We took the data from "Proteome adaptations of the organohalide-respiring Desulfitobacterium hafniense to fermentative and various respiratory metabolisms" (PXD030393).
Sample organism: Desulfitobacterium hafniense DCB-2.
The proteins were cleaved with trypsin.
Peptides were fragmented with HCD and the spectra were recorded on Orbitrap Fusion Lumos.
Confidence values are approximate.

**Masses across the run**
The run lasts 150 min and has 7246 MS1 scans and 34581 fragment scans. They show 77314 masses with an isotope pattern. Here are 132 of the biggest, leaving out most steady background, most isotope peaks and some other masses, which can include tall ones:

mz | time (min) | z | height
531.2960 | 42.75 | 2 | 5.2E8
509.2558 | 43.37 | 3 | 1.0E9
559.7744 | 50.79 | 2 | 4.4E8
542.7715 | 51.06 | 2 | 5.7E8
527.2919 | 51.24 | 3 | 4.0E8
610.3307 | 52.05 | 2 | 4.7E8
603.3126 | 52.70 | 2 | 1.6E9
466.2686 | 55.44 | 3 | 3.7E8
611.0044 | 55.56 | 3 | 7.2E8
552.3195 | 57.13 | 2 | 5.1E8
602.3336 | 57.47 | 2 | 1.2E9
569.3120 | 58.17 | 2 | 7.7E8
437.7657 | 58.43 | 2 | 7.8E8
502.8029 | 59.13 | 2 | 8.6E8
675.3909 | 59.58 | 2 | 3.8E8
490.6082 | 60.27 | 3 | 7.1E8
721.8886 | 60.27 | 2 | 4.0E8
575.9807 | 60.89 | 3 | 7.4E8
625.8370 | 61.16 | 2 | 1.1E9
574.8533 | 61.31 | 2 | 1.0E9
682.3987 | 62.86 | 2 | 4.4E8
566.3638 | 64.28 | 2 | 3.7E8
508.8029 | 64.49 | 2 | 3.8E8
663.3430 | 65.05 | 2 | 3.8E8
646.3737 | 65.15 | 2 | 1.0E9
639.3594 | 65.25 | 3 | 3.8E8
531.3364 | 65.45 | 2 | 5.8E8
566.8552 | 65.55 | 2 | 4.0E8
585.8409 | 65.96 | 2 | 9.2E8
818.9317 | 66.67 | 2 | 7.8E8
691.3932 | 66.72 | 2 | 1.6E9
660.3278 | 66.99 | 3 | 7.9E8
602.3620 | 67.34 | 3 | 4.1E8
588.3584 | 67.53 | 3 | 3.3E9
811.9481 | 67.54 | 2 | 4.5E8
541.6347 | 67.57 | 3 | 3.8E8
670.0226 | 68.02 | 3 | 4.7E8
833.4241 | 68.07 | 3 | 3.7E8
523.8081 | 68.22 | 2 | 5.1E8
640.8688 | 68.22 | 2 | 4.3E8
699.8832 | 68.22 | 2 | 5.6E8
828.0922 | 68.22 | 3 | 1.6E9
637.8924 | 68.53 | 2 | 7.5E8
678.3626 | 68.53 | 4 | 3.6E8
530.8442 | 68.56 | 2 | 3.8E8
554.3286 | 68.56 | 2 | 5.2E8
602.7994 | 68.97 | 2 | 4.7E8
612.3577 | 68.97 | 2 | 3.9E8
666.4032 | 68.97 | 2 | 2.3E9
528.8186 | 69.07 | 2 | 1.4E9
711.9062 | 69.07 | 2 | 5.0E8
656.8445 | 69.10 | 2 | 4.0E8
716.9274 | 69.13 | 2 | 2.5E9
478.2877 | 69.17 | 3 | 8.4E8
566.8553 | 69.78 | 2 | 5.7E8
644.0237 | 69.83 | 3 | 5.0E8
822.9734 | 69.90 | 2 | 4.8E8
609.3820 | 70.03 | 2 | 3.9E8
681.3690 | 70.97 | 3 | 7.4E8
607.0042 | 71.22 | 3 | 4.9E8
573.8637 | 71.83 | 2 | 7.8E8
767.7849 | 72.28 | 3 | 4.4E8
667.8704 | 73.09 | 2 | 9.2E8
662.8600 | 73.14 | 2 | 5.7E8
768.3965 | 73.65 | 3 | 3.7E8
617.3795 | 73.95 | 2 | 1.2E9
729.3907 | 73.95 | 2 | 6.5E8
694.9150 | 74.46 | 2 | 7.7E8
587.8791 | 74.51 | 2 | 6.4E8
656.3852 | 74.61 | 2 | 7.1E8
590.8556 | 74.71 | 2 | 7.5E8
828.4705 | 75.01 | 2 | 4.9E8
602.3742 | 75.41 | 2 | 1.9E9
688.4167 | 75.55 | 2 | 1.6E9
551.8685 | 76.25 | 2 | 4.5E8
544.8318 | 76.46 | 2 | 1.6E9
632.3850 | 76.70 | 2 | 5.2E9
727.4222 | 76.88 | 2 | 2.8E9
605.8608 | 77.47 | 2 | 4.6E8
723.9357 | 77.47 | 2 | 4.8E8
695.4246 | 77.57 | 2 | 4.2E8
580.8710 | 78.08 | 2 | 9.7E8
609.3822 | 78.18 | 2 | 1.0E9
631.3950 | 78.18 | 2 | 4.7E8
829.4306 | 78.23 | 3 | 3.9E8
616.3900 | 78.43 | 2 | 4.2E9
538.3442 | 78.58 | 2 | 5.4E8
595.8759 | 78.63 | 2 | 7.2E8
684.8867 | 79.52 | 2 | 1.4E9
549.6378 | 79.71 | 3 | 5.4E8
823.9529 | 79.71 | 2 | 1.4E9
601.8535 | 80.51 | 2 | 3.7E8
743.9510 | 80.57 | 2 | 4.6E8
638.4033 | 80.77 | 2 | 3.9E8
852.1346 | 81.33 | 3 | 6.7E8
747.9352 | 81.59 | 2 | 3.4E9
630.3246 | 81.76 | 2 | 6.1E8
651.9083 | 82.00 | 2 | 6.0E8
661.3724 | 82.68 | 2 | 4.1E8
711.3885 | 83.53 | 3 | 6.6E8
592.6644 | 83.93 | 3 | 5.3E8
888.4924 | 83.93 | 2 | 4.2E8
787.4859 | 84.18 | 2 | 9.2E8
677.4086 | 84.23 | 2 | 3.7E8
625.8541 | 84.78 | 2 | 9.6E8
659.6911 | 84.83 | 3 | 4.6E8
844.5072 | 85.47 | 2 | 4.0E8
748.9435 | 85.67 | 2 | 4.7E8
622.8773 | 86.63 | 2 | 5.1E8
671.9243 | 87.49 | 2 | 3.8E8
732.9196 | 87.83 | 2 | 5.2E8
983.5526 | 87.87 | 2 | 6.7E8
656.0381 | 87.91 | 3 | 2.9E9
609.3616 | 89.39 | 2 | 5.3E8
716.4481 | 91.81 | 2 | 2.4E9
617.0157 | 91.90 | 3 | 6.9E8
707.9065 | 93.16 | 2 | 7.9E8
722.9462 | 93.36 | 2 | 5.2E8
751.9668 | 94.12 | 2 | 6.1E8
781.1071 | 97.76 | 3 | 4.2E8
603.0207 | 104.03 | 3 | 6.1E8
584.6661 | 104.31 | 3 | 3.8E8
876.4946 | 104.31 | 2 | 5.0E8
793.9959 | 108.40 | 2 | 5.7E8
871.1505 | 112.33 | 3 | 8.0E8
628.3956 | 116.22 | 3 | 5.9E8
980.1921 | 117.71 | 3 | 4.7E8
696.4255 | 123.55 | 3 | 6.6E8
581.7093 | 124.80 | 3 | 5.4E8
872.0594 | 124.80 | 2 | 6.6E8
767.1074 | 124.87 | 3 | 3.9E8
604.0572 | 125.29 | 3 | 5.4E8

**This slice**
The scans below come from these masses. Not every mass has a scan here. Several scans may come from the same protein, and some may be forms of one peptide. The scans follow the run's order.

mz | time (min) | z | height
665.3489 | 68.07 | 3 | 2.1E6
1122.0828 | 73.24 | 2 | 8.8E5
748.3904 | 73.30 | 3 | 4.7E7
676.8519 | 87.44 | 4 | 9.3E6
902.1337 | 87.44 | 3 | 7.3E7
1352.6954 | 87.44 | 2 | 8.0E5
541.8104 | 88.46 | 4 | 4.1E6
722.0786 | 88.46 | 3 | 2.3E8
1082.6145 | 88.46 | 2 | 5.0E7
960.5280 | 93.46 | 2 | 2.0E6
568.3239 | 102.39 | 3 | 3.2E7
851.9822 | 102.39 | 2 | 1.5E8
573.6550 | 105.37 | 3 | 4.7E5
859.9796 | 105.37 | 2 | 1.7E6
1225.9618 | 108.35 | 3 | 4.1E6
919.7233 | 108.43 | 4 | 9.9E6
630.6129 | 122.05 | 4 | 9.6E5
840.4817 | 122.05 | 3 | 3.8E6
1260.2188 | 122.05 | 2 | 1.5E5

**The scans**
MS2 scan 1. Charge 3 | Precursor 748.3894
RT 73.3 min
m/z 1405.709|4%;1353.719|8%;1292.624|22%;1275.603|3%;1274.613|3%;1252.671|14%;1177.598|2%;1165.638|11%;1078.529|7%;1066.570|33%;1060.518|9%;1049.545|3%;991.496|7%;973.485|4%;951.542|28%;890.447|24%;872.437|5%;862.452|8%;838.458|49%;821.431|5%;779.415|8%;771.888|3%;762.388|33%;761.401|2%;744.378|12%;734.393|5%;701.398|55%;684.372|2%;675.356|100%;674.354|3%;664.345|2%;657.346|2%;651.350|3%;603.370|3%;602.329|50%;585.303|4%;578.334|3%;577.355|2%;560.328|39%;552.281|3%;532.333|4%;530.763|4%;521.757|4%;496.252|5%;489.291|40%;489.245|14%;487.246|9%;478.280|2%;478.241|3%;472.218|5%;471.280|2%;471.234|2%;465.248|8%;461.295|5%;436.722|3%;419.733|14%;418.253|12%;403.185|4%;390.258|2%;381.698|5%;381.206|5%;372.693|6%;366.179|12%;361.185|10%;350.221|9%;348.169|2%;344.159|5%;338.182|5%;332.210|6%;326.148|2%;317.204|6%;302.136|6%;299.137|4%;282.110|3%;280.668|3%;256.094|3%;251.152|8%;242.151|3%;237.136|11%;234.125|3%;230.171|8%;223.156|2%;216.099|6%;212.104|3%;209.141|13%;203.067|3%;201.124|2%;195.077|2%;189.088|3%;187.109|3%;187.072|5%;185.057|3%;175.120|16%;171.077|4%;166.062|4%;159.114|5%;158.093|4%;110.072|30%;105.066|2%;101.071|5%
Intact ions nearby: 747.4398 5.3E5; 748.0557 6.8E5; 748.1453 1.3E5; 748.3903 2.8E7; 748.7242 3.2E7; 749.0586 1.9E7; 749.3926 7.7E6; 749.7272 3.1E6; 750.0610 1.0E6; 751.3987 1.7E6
Peak identities: y1 +R = 175.120; y3 +GE = 361.185; y4 +Q = 489.245; y5 +L = 602.329; y6 +V = 701.398; y7 +H = 838.458; y7++ = 419.733; y8 +I = 951.542; y9 +D = 1066.570; y10 +V = 1165.638; y11 +S = 1252.671; y12 +T = 1353.719; b1 +(+229.16)-S = 317.204; b2 +T = 418.253; b3 +A = 489.291; b4 +A = 560.328; b5 +D = 675.356; b6 +S = 762.388; b7 +Q = 890.447; b8 +T = 991.496; b9 +S = 1078.529; b10 +V = 1177.598; b11 +D = 1292.624; b12 +I = 1405.709; b13++ +H = 771.888; b14++ +V = 821.431; y1-NH3 = 158.093; y3-NH3 = 344.159; y4-H2O = 471.234; y4-NH3 = 472.218; y5-NH3 = 585.303; y6-NH3 = 684.372; y9-NH3 = 1049.545; b3-H2O = 471.280; b5-H2O = 657.346; b6-H2O = 744.378; b7-H2O = 872.437; b8-H2O = 973.485; b9-H2O = 1060.518; b11-H2O = 1274.613; b11-NH3 = 1275.603; a2 = 390.258; a3 = 461.295; a4 = 532.333; a6 = 734.393; a7 = 862.452; internal SV-CO = 159.114; internal TS-H2O = 171.077; internal DS-H2O = 185.057; internal AD = 187.072; internal SV = 187.109; internal TS = 189.088; internal DS = 203.067; internal HV-CO = 209.141; internal SQ = 216.099; internal IH-CO = 223.156; internal HV = 237.136; internal LQ = 242.151; internal IH = 251.152; internal SVD = 302.136; internal IHV = 350.221; internal DIH = 366.179; internal TSVD = 403.185; internal VDIH = 465.248; internal HVLQ = 478.280; Imm-Q = 101.071; Imm-H = 110.072; cleaved tag = 230.171
Peptide matches:
1. (+229.16)-STAADSQTSVDIHVLQGER - 0.99
From: Chaperone protein DnaK (dnaK, B8FUN4)

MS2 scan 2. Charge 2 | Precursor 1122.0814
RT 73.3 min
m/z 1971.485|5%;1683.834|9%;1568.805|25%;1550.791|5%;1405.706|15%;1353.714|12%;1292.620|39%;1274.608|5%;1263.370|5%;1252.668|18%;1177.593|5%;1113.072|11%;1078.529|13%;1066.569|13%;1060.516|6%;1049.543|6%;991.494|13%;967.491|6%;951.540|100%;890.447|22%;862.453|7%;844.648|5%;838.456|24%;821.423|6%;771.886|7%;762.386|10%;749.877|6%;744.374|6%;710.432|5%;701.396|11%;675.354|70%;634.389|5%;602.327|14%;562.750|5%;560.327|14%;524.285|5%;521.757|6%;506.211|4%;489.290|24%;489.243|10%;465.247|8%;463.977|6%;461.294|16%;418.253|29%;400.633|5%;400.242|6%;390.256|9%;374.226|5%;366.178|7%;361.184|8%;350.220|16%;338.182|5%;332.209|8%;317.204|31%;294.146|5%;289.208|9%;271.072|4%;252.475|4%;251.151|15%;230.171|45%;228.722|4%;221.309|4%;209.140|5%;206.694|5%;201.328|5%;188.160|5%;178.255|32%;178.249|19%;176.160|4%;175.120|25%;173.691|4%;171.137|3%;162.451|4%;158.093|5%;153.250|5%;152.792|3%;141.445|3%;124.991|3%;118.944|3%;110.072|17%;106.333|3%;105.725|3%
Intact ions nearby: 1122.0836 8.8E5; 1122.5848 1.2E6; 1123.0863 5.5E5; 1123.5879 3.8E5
Same neutral mass as scan 1, in a different charge state and at about the same time. The peaks in common include scan 1's y4, y5, y6, y7, y8, y9, y11 and y12.
Peak identities: y1 +R = 175.120; y3 +GE = 361.184; y4 +Q = 489.243; y5 +L = 602.327; y6 +V = 701.396; y7 +H = 838.456; y8 +I = 951.540; y9 +D = 1066.569; y11 +SV = 1252.668; y12 +T = 1353.714; y14 +SQ = 1568.805; y15 +D = 1683.834; b1 +(+229.16)-S = 317.204; b2 +T = 418.253; b3 +A = 489.290; b4 +A = 560.327; b5 +D = 675.354; b6 +S = 762.386; b7 +Q = 890.447; b8 +T = 991.494; b9 +S = 1078.529; b10 +V = 1177.593; b11 +D = 1292.620; b12 +I = 1405.706; b13++ +H = 771.886; b14++ +V = 821.423; y1-NH3 = 158.093; y9-NH3 = 1049.543; y14-H2O = 1550.791; b2-H2O = 400.242; b6-H2O = 744.374; b9-H2O = 1060.516; b11-H2O = 1274.608; a1 = 289.208; a2 = 390.256; a3 = 461.294; a7 = 862.453; parent-H2O++ = 1113.072; internal IH = 251.151; internal IHV = 350.220; internal DIH = 366.178; internal VDIH = 465.247; Imm-H = 110.072; cleaved tag = 230.171
Peptide matches:
1. (+229.16)-STAADSQTSVDIHVLQGER - 0.99
From: Chaperone protein DnaK (dnaK, B8FUN4)

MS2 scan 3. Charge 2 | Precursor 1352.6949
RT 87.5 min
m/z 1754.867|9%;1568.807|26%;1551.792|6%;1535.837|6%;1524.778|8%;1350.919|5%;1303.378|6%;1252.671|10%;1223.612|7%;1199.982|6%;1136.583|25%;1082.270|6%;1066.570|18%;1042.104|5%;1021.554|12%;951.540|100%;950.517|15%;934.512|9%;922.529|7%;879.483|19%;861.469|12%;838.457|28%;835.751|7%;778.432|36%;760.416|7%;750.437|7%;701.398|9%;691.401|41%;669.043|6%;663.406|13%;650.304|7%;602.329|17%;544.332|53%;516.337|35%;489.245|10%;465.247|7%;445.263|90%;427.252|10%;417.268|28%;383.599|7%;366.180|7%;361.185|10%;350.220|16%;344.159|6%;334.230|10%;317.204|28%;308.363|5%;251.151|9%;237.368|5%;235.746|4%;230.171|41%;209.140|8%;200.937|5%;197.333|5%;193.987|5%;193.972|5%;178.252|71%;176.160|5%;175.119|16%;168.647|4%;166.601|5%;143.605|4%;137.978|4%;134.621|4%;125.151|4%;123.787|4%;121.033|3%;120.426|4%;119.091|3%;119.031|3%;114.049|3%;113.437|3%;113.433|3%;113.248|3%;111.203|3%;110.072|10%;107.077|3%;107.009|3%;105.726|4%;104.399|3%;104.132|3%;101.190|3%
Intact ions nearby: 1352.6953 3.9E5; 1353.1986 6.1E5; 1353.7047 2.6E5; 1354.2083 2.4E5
Compared with scan 2, this peptide measures about 461.23 Da heavier. Recurring here: that scan's y4, y5, y6, y7, y8, y9, y11 and y14. Moved by the same mass: scan 2's b2 to 879.483 (b6 here), b3 to 950.517 (b7 here), b4 to 1021.554 (b8 here), b5 to 1136.583 (b9 here), b6 to 1223.612 (b10 here).
Peak identities: y1 +R = 175.119; y3 +GE = 361.185; y4 +Q = 489.245; y5 +L = 602.329; y6 +V = 701.398; y7 +H = 838.457; y8 +I = 951.540; y9 +D = 1066.570; y11 +SV = 1252.671; y14 +SQT = 1568.807; y16 +AD = 1754.867; b1 +(+229.16)-S = 317.204; b2 +Q = 445.263; b3 +V = 544.332; b4 +F = 691.401; b5 +S = 778.432; b6 +T = 879.483; b7 +A = 950.517; b8 +A = 1021.554; b9 +D = 1136.583; b10 +S = 1223.612; y3-NH3 = 344.159; y8-NH3 = 934.512; y14-NH3 = 1551.792; b2-H2O = 427.252; b5-H2O = 760.416; b6-H2O = 861.469; a2 = 417.268; a3 = 516.337; a4 = 663.406; a5 = 750.437; a7 = 922.529; internal IH = 251.151; internal IHV = 350.220; internal DIH = 366.180; internal VDIH = 465.247; Imm-H = 110.072; cleaved tag = 230.171
Peptide matches:
1. (+229.16)-SQVFSTAADSQTSVDIHVLQGER - 0.99
From: Chaperone protein DnaK (dnaK, B8FUN4)

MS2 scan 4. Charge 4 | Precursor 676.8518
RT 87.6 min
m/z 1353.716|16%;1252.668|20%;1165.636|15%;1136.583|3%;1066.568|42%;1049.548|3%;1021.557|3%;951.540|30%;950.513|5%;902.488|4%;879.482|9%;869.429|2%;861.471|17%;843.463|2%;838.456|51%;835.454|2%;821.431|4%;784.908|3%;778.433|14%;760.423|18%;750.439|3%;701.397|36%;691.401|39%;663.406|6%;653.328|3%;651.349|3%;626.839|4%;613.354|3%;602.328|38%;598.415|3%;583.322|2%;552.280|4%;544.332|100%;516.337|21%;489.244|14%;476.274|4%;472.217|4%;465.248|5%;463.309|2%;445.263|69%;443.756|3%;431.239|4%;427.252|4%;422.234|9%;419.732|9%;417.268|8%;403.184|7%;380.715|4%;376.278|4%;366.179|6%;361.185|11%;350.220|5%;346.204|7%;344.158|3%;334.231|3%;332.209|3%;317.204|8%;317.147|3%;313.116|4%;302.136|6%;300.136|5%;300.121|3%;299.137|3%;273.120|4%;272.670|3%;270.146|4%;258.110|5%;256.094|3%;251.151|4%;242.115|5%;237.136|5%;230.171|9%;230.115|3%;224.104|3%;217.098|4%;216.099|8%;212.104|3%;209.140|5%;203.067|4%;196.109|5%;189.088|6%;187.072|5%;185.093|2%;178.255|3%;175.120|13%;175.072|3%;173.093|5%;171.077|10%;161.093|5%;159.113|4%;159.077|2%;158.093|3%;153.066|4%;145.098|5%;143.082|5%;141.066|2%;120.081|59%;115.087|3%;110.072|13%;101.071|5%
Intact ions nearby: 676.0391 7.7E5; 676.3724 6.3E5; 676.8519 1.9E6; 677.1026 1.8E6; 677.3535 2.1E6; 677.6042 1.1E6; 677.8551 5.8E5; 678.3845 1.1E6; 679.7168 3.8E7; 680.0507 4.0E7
The same neutral mass as scan 3, at another charge and at about the same time. The peaks in common include that scan's y3, y4, y5, y6, y7, y8, y9 and y11.
Peak identities: y1 +R = 175.120; y3 +GE = 361.185; y4 +Q = 489.244; y5 +L = 602.328; y6 +V = 701.397; y7 +H = 838.456; y7++ = 419.732; y8 +I = 951.540; y8++ = 476.274; y9 +D = 1066.568; y10 +V = 1165.636; y10++ = 583.322; y11 +S = 1252.668; y11++ = 626.839; y12 +T = 1353.716; y14++ +SQ = 784.908; b1 +(+229.16)-S = 317.204; b2 +Q = 445.263; b3 +V = 544.332; b4 +F = 691.401; b5 +S = 778.433; b6 +T = 879.482; b7 +A = 950.513; b8 +A = 1021.557; b9 +D = 1136.583; y1-NH3 = 158.093; y3-NH3 = 344.158; y4-NH3 = 472.217; y7-NH3 = 821.431; y9-NH3 = 1049.548; y16-NH3++ = 869.429; b2-H2O = 427.252; b5-H2O = 760.423; b6-H2O = 861.471; a2 = 417.268; a3 = 516.337; a4 = 663.406; a5 = 750.439; internal AA-CO = 115.087; internal AA = 143.082; internal TA-CO = 145.098; internal AD-CO = 159.077; internal ST-CO = 161.093; internal ST-H2O = 171.077; internal TA = 173.093; internal DS-CO = 175.072; internal AD = 187.072; internal ST = 189.088; internal DS = 203.067; internal HV-CO = 209.140; internal QT-H2O = 212.104; internal SQ = 216.099; internal QT = 230.115; internal HV = 237.136; internal IH = 251.151; internal AAD = 258.110; internal SQT-H2O = 299.137; internal SVD = 302.136; internal SQT = 317.147; internal IHV = 350.220; internal DIH = 366.179; internal TSVD = 403.184; internal VDIH = 465.248; Imm-Q = 101.071; Imm-H = 110.072; Imm-F = 120.081; cleaved tag = 230.171
Peptide matches:
1. (+229.16)-SQVFSTAADSQTSVDIHVLQGER - 0.99
From: Chaperone protein DnaK (dnaK, B8FUN4)

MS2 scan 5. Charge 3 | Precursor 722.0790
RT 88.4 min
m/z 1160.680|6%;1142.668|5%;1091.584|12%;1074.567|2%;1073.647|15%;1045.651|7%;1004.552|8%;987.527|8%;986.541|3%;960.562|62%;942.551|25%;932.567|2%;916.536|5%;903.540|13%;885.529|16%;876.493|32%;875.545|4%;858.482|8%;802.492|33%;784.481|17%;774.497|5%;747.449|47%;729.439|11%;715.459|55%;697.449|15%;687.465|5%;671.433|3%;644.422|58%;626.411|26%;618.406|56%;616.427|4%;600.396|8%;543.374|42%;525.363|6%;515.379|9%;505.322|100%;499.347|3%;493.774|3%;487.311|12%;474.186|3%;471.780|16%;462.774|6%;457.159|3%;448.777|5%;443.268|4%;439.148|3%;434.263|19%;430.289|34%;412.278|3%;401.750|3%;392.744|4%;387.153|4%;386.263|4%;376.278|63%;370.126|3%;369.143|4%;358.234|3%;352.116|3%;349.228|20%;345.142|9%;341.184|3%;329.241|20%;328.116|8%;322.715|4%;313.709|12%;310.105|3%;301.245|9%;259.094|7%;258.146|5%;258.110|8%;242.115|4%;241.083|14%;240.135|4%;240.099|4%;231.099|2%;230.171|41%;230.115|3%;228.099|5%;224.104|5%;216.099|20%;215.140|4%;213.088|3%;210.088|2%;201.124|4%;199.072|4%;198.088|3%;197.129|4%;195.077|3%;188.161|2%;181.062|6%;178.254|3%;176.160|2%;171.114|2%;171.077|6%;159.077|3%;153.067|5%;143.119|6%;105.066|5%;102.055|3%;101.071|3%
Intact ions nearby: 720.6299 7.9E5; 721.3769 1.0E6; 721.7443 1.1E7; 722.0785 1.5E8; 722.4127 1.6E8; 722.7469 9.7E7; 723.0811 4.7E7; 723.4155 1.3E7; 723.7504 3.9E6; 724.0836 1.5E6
Peak identities: y1 +K(+229.16) = 376.278; y2 +E = 505.322; y3 +I = 618.406; y4 +E = 747.449; y5 +E = 876.493; y6 +Q = 1004.552; y7 +S = 1091.584; b1 +(+229.16)-V = 329.241; b2 +T = 430.289; b3 +I = 543.374; b4 +T = 644.422; b5 +A = 715.459; b6 +S = 802.492; b7 +T = 903.540; b8 +G = 960.562; b9 +L = 1073.647; b10 +S = 1160.680; y2-H2O = 487.311; y3-H2O = 600.396; y4-H2O = 729.439; y5-H2O = 858.482; y6-H2O = 986.541; y6-NH3 = 987.527; y6-H2O++ = 493.774; y7-NH3 = 1074.567; b2-H2O = 412.278; b3-H2O = 525.363; b4-H2O = 626.411; b5-H2O = 697.449; b6-H2O = 784.481; b7-H2O = 885.529; b8-H2O = 942.551; b10-H2O = 1142.668; a1 = 301.245; a3 = 515.379; a4 = 616.427; a5 = 687.465; a6 = 774.497; a7 = 875.545; a8 = 932.567; a9 = 1045.651; internal GL-CO = 143.119; internal AS = 159.077; internal GL = 171.114; internal TI-H2O = 197.129; internal SQ-H2O = 198.088; internal LS = 201.124; internal TI = 215.140; internal SQ = 216.099; internal QE-CO = 230.115; internal EE-CO = 231.099; internal QE-H2O = 240.099; internal GLS-H2O = 240.135; internal EE-H2O = 241.083; internal QE = 258.110; internal GLS = 258.146; internal EE = 259.094; internal SQE = 345.142; internal QEE-H2O = 369.143; internal QEE = 387.153; internal SQEE = 474.186; Imm-Q = 101.071; Imm-E = 102.055; cleaved tag = 230.171
Peptide matches:
1. (+229.16)-VTITASTGLSQEEIEK(+229.16) - 0.99
From: Chaperone protein DnaK (dnaK, B8FUN4)

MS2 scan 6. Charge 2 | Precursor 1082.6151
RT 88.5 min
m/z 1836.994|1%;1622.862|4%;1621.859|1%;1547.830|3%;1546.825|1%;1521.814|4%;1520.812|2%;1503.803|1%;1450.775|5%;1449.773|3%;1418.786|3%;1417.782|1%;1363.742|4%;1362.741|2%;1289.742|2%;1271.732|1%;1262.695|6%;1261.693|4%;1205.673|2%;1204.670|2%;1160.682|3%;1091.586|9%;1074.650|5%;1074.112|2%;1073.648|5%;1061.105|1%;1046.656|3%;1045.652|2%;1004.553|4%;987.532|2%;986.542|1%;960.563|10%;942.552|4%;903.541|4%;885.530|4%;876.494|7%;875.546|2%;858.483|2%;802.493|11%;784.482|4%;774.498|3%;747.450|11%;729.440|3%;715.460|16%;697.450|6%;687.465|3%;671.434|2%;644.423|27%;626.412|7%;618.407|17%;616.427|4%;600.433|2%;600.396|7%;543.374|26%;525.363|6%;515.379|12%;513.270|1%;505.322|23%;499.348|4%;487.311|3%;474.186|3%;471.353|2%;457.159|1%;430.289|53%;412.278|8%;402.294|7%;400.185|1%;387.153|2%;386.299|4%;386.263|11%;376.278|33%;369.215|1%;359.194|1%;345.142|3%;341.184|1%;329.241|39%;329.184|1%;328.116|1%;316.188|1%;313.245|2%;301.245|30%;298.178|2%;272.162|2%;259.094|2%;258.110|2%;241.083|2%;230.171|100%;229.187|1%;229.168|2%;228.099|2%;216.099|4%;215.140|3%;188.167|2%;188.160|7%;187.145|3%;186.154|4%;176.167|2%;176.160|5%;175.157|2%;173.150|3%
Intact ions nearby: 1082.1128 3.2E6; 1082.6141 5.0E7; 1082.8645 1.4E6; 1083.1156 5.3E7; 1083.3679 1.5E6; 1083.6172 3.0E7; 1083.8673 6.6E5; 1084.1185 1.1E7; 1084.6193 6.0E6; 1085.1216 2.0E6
Same neutral mass as scan 5, at another charge and at about the same time. Shared peaks include scan 5's b10, y1, y2, y3, y4, y5, y6 and y7.
Peak identities: y1 +K(+229.16) = 376.278; y2 +E = 505.322; y3 +I = 618.407; y4 +E = 747.450; y5 +E = 876.494; y6 +Q = 1004.553; y7 +S = 1091.586; y8 +L = 1204.670; y9 +G = 1261.693; y10 +T = 1362.741; y11 +S = 1449.773; y12 +A = 1520.812; y13 +T = 1621.859; b1 +(+229.16)-V = 329.241; b2 +T = 430.289; b3 +I = 543.374; b4 +T = 644.423; b5 +A = 715.460; b6 +S = 802.493; b7 +T = 903.541; b8 +G = 960.563; b9 +L = 1073.648; b10 +S = 1160.682; b12 +QE = 1417.782; b13 +E = 1546.825; y2-H2O = 487.311; y3-H2O = 600.396; y4-H2O = 729.440; y5-H2O = 858.483; y6-H2O = 986.542; y6-NH3 = 987.532; b2-H2O = 412.278; b3-H2O = 525.363; b4-H2O = 626.412; b5-H2O = 697.450; b6-H2O = 784.482; b7-H2O = 885.530; b8-H2O = 942.552; a1 = 301.245; a2 = 402.294; a3 = 515.379; a4 = 616.427; a5 = 687.465; a6 = 774.498; a7 = 875.546; a9 = 1045.652; parent-NH3++ = 1074.112; internal TI-CO = 187.145; internal TI = 215.140; internal SQ = 216.099; internal EE-H2O = 241.083; internal QE = 258.110; internal EE = 259.094; internal TGL = 272.162; internal TIT-H2O = 298.178; internal TIT = 316.188; internal LSQ = 329.184; internal SQE = 345.142; internal STGL = 359.194; internal QEE = 387.153; internal SQEE = 474.186; cleaved tag = 230.171; a9 isotope = 1046.656; b9 isotope = 1074.650; y8 isotope = 1205.673; y9 isotope = 1262.695; y10 isotope = 1363.742; y11 isotope = 1450.775
Peptide matches:
1. (+229.16)-VTITASTGLSQEEIEK(+229.16) - 0.99
From: Chaperone protein DnaK (dnaK, B8FUN4)

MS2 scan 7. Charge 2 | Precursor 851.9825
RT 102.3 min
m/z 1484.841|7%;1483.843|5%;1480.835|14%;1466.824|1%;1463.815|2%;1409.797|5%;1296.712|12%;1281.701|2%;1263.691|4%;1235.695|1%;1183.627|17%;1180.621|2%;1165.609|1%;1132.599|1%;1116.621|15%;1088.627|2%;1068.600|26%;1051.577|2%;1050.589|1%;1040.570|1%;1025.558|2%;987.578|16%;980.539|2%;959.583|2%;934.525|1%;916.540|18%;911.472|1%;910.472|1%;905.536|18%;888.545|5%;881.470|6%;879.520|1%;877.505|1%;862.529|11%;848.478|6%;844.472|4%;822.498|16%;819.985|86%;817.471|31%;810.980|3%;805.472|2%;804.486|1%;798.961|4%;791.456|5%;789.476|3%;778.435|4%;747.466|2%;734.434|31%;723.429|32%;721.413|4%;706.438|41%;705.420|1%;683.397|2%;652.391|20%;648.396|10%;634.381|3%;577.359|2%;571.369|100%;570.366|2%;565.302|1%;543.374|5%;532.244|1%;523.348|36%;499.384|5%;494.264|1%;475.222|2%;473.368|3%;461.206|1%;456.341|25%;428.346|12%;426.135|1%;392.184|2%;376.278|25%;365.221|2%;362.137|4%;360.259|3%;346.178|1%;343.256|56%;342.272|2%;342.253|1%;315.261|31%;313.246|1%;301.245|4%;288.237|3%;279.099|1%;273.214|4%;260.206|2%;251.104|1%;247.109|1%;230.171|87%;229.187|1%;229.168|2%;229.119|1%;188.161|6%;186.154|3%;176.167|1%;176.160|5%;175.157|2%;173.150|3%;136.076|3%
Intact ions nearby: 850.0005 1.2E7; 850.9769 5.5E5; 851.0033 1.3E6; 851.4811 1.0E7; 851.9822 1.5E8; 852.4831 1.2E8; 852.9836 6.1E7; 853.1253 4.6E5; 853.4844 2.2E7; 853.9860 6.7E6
Peak identities: y1 +K(+229.16) = 376.278; y2 +F = 523.348; y3 +E = 652.391; y4 +A = 723.429; y5 +V = 822.498; y7 +YM(+15.99) = 1132.599; b1 +(+229.16)-L = 343.256; b2 +I = 456.341; b3 +D = 571.369; b4 +Y = 734.434; b5 +M(+15.99) = 881.470; b6 +V = 980.539; b7 +A = 1051.577; b8 +E = 1180.621; y3-H2O = 634.381; y4-H2O = 705.420; y5-H2O = 804.486; y5-NH3 = 805.472; y6-CH4SO = 905.536; y7-CH4SO = 1068.600; y8-CH4SO = 1183.627; y9-CH4SO = 1296.712; b5-CH4SO = 817.471; b6-CH4SO = 916.540; b7-CH4SO = 987.578; b8-CH4SO = 1116.621; b9-CH4SO = 1263.691; a1 = 315.261; a2 = 428.346; a3 = 543.374; a4 = 706.438; parent-CH4SO++ = 819.985; internal ID = 229.119; internal DY-CO = 251.104; internal DY = 279.099; internal IDY = 392.184; internal DYM(+15.99) = 426.135; Imm-Y = 136.076; cleaved tag = 230.171
Peptide matches:
1. (+229.16)-LIDYM(+15.99)VAEFK(+229.16) - 0.99
From: Chaperone protein DnaK (dnaK, B8FUN4)

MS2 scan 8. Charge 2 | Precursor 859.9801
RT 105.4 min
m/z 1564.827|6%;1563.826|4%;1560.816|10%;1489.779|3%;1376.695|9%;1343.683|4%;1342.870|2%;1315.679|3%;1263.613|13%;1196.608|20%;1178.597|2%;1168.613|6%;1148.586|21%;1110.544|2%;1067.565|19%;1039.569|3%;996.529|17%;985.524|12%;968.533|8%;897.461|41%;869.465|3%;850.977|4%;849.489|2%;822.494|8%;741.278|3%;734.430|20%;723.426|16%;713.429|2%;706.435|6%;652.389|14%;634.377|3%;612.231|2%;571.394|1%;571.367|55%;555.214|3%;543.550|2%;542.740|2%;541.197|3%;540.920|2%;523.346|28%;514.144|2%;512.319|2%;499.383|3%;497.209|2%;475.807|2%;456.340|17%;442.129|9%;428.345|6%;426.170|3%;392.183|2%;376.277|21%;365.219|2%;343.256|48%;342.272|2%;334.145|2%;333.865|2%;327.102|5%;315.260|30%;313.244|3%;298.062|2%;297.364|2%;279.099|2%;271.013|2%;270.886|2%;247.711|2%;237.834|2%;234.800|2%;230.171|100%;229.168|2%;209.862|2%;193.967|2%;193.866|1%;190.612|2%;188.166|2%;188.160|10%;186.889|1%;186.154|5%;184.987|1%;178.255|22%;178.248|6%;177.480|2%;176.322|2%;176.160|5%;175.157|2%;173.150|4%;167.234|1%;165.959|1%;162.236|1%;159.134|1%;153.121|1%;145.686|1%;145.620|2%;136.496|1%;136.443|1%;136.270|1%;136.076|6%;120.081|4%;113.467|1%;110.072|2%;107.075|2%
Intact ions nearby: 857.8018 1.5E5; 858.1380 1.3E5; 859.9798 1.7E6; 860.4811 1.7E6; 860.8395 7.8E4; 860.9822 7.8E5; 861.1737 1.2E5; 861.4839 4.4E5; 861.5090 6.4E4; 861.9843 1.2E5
Against scan 7, this peptide measures about 16.00 Da heavier. The peaks in common include that scan's b2, b3, b4, y1, y2, y3, y4 and y5. Shifted by that mass: that scan's b5 to 897.461, b6 to 996.529, b7 to 1067.565, b8 to 1196.608, y7 to 1148.586.
Peak identities: y1 +K(+229.16) = 376.277; y2 +F = 523.346; y3 +E = 652.389; y4 +A = 723.426; y5 +V = 822.494; y6 +M(+31.99) = 985.524; y7 +Y = 1148.586; y8 +D = 1263.613; y9 +I = 1376.695; b1 +(+229.16)-L = 343.256; b2 +I = 456.340; b3 +D = 571.367; b4 +Y = 734.430; b5 +M(+31.99) = 897.461; b6 +V = 996.529; b7 +A = 1067.565; b8 +E = 1196.608; b9 +F = 1343.683; y3-H2O = 634.377; b8-H2O = 1178.597; a1 = 315.260; a2 = 428.345; a4 = 706.435; a5 = 869.465; a6 = 968.533; a7 = 1039.569; a8 = 1168.613; a9 = 1315.679; parent-H2O++ = 850.977; internal DY = 279.099; internal YM(+31.99) = 327.102; internal M(+31.99)VA = 334.145; internal IDY = 392.183; internal YM(+31.99)V = 426.170; internal DYM(+31.99) = 442.129; internal YM(+31.99)VA = 497.209; internal DYM(+31.99)V = 541.197; internal IDYM(+31.99) = 555.214; Imm-F = 120.081; Imm-Y = 136.076; cleaved tag = 230.171
Peptide matches:
1. (+229.16)-LIDYM(+31.99)VAEFK(+229.16) - 0.90
From: Chaperone protein DnaK (dnaK, B8FUN4)

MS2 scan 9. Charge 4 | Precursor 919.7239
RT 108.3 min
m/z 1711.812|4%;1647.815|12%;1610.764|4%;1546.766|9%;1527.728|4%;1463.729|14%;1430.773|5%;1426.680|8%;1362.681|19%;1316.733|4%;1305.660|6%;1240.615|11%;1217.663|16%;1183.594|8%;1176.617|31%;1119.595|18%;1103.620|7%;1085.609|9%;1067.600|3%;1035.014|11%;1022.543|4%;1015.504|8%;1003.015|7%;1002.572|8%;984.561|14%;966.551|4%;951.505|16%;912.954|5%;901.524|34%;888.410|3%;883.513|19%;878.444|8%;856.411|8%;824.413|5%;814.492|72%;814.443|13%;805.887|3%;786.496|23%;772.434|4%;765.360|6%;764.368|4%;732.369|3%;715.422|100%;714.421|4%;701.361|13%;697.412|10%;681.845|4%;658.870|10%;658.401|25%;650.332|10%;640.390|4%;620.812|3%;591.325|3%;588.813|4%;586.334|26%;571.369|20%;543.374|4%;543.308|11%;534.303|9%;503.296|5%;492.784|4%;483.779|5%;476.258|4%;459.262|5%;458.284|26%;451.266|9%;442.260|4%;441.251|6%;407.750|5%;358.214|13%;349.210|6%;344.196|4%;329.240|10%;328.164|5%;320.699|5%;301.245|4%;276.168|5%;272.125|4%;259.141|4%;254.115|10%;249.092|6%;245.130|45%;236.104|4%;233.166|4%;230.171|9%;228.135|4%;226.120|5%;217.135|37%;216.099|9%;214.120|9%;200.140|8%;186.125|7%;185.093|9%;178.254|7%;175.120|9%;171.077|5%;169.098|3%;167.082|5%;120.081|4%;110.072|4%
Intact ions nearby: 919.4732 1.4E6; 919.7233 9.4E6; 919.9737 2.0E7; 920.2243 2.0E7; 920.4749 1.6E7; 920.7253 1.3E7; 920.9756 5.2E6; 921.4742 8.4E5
Peak identities: y1 +R = 175.120; y2 +T = 276.168; y4 +NI = 503.296; y5 +M(+15.99) = 650.332; y6 +D = 765.360; y7 +L = 878.444; y8 +H = 1015.504; y10 +PA = 1183.594; y11 +G = 1240.615; y11++ = 620.812; y13 +GE = 1426.680; y14 +T = 1527.728; y14++ = 764.368; y16++ +TM(+15.99) = 888.410; b1 +(+229.16)-V = 329.240; b2 +E = 458.284; b3 +L = 571.369; b4 +S = 658.401; b5 +G = 715.422; b6 +V = 814.492; b7 +S = 901.524; b8 +T = 1002.572; b9 +T = 1103.620; b10 +N = 1217.663; b11 +V = 1316.733; b12 +N = 1430.773; y2-NH3 = 259.141; y3-H2O++ = 186.125; y5-CH4SO = 586.334; y6-CH4SO = 701.361; y7-CH4SO = 814.443; y8-CH4SO = 951.505; y9-CH4SO = 1022.543; y10-CH4SO = 1119.595; y11-CH4SO = 1176.617; y11-CH4SO++ = 588.813; y12-CH4SO = 1305.660; y13-CH4SO = 1362.681; y14-CH4SO = 1463.729; y14-CH4SO++ = 732.369; y15-CH4SO = 1610.764; y16-CH4SO = 1711.812; y16-CH4SO++ = 856.411; b4-H2O = 640.390; b5-H2O = 697.412; b7-H2O = 883.513; b8-H2O = 984.561; b9-H2O = 1085.609; a1 = 301.245; a3 = 543.374; a6 = 786.496; internal PA = 169.098; internal NL-CO = 200.140; internal NV = 214.120; internal TN = 216.099; internal PF-CO = 217.135; internal GPA = 226.120; internal NL = 228.135; internal PF = 245.130; internal TM(+15.99) = 249.092; internal NVN = 328.164; internal LPF = 358.214; internal NVNL = 441.251; internal PFIT = 459.262; Imm-H = 110.072; Imm-F = 120.081; cleaved tag = 230.171
Peptide matches:
1. (+229.16)-VELSGVSTTNVNLPFITM(+15.99)TGEGPAHLDM(+15.99)NITR - 0.99
From: Chaperone protein DnaK (dnaK, B8FUN4)

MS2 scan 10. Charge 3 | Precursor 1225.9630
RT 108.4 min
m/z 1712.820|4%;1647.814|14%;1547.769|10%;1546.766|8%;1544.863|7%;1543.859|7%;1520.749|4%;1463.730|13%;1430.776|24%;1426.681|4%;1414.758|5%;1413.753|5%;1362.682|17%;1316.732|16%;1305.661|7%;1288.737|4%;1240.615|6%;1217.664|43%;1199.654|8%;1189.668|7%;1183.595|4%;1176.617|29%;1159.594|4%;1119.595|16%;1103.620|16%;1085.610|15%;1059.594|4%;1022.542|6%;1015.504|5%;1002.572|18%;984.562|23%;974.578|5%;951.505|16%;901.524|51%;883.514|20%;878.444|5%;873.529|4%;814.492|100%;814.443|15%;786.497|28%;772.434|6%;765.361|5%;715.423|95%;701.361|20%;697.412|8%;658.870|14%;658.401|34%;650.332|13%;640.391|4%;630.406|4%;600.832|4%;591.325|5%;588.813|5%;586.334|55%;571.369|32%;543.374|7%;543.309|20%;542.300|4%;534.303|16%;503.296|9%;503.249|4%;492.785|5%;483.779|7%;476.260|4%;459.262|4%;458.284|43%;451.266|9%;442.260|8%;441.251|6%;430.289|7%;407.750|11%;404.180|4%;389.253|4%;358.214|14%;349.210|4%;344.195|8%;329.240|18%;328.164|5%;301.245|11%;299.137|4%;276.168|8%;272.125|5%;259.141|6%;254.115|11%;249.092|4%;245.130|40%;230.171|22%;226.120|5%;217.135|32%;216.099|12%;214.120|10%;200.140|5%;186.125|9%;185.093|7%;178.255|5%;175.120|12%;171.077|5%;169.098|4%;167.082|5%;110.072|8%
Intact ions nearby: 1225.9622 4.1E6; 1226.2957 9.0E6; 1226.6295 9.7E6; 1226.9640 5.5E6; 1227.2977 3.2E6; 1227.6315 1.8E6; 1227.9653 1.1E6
The same neutral mass as scan 9, in a different charge state and at about the same time. Recurring here: that scan's y4, y5, y6, y7, y8, y10, y11 and y13.
Peak identities: y1 +R = 175.120; y2 +T = 276.168; y3 +I = 389.253; y4 +N = 503.296; y5 +M(+15.99) = 650.332; y6 +D = 765.361; y7 +L = 878.444; y8 +H = 1015.504; y10 +PA = 1183.595; y11 +G = 1240.615; y13 +GE = 1426.681; b1 +(+229.16)-V = 329.240; b2 +E = 458.284; b3 +L = 571.369; b4 +S = 658.401; b5 +G = 715.423; b6 +V = 814.492; b7 +S = 901.524; b8 +T = 1002.572; b9 +T = 1103.620; b10 +N = 1217.664; b11 +V = 1316.732; b12 +N = 1430.776; b13 +L = 1543.859; y2-NH3 = 259.141; y3-H2O++ = 186.125; y5-CH4SO = 586.334; y6-CH4SO = 701.361; y7-CH4SO = 814.443; y8-CH4SO = 951.505; y9-CH4SO = 1022.542; y10-CH4SO = 1119.595; y11-CH4SO = 1176.617; y12-CH4SO = 1305.661; y13-CH4SO = 1362.682; y14-CH4SO = 1463.730; b4-H2O = 640.391; b5-H2O = 697.412; b7-H2O = 883.514; b8-H2O = 984.562; b9-H2O = 1085.610; b10-H2O = 1199.654; b12-NH3 = 1413.753; a1 = 301.245; a2 = 430.289; a3 = 543.374; a4 = 630.406; a6 = 786.497; a7 = 873.529; a8 = 974.578; a10 = 1189.668; a11 = 1288.737; internal PA = 169.098; internal NV = 214.120; internal TN = 216.099; internal PF-CO = 217.135; internal GPA = 226.120; internal PF = 245.130; internal TM(+15.99) = 249.092; internal NVN = 328.164; internal LPF = 358.214; internal STTN = 404.180; internal NVNL = 441.251; internal PFIT = 459.262; Imm-H = 110.072; cleaved tag = 230.171; b12-NH3 isotope = 1414.758; b13 isotope = 1544.863
Peptide matches:
1. (+229.16)-VELSGVSTTNVNLPFITM(+15.99)TGEGPAHLDM(+15.99)NITR - 0.99
From: Chaperone protein DnaK (dnaK, B8FUN4)

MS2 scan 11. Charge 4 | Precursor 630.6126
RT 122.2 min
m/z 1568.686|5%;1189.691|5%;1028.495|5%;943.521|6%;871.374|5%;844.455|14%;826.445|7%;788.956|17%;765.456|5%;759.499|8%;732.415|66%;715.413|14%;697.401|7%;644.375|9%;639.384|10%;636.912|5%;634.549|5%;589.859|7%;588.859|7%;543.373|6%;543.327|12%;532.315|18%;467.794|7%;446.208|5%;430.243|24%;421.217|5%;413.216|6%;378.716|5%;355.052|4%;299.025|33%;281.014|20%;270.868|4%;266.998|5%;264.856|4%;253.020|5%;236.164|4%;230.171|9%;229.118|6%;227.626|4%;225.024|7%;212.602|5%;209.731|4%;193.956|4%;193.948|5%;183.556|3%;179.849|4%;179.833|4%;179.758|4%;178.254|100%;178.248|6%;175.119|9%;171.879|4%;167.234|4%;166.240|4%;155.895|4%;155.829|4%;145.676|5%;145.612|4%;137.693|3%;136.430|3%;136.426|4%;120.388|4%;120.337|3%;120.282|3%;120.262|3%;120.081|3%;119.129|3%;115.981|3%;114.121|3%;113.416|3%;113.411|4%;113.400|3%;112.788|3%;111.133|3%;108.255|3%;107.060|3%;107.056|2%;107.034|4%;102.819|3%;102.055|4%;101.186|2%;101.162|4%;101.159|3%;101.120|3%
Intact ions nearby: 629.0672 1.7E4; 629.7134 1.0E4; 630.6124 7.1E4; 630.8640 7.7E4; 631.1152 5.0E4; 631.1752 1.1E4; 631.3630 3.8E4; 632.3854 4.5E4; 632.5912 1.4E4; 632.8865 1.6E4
Peak identities: y1 +R = 175.119; y4 +GPT = 430.243; y5 +L = 543.327; y6 +T = 644.375; y7 +A = 715.413; y8 +E = 844.455; y9 +V = 943.521; b4++ = 467.794; b5++ +E = 532.315; b6++ +L = 588.859; b7++ +T = 639.384; b9++ +AD = 732.415; b10++ +L = 788.956; y4-NH3 = 413.216; y7-H2O = 697.401; y8-H2O = 826.445; Imm-E = 102.055; Imm-F = 120.081; cleaved tag = 230.171
Peptide matches:
1. (+229.16)-AK(+229.16)FEELTADLVEATLGPTR - 0.99
From: Chaperone protein DnaK (dnaK, B8FUN4)

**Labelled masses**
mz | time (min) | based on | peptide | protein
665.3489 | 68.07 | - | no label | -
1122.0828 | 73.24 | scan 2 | (+229.16)-STAADSQTSVDIHVLQGER | dnaK
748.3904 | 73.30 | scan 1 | (+229.16)-STAADSQTSVDIHVLQGER | dnaK
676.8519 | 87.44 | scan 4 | (+229.16)-SQVFSTAADSQTSVDIHVLQGER | dnaK
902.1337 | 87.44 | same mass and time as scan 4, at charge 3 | (+229.16)-SQVFSTAADSQTSVDIHVLQGER | dnaK
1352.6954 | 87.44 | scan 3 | (+229.16)-SQVFSTAADSQTSVDIHVLQGER | dnaK
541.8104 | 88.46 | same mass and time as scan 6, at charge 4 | (+229.16)-VTITASTGLSQEEIEK(+229.16) | dnaK
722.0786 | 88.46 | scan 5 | (+229.16)-VTITASTGLSQEEIEK(+229.16) | dnaK
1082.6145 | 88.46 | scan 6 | (+229.16)-VTITASTGLSQEEIEK(+229.16) | dnaK
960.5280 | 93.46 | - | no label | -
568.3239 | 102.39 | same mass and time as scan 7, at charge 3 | (+229.16)-LIDYM(+15.99)VAEFK(+229.16) | dnaK
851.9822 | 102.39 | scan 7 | (+229.16)-LIDYM(+15.99)VAEFK(+229.16) | dnaK
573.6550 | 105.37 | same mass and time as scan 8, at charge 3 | (+229.16)-LIDYM(+31.99)VAEFK(+229.16) | dnaK
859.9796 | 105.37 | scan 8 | (+229.16)-LIDYM(+31.99)VAEFK(+229.16) | dnaK
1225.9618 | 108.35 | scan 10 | (+229.16)-VELSGVSTTNVNLPFITM(+15.99)TGEGPAHLDM(+15.99)NITR | dnaK
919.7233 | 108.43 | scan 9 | (+229.16)-VELSGVSTTNVNLPFITM(+15.99)TGEGPAHLDM(+15.99)NITR | dnaK
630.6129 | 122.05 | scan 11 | (+229.16)-AK(+229.16)FEELTADLVEATLGPTR | dnaK
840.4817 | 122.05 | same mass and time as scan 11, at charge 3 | (+229.16)-AK(+229.16)FEELTADLVEATLGPTR | dnaK
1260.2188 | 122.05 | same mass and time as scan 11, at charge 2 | (+229.16)-AK(+229.16)FEELTADLVEATLGPTR | dnaK

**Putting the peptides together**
- Scans 1, 2, 3, 4, 5, 6, 7, 8, 9, 10 and 11: 6 peptides of Chaperone protein DnaK (dnaK, B8FUN4). These scans cover residues 207-216, 242-292, 394-416 and 470-485 of its 614 residues.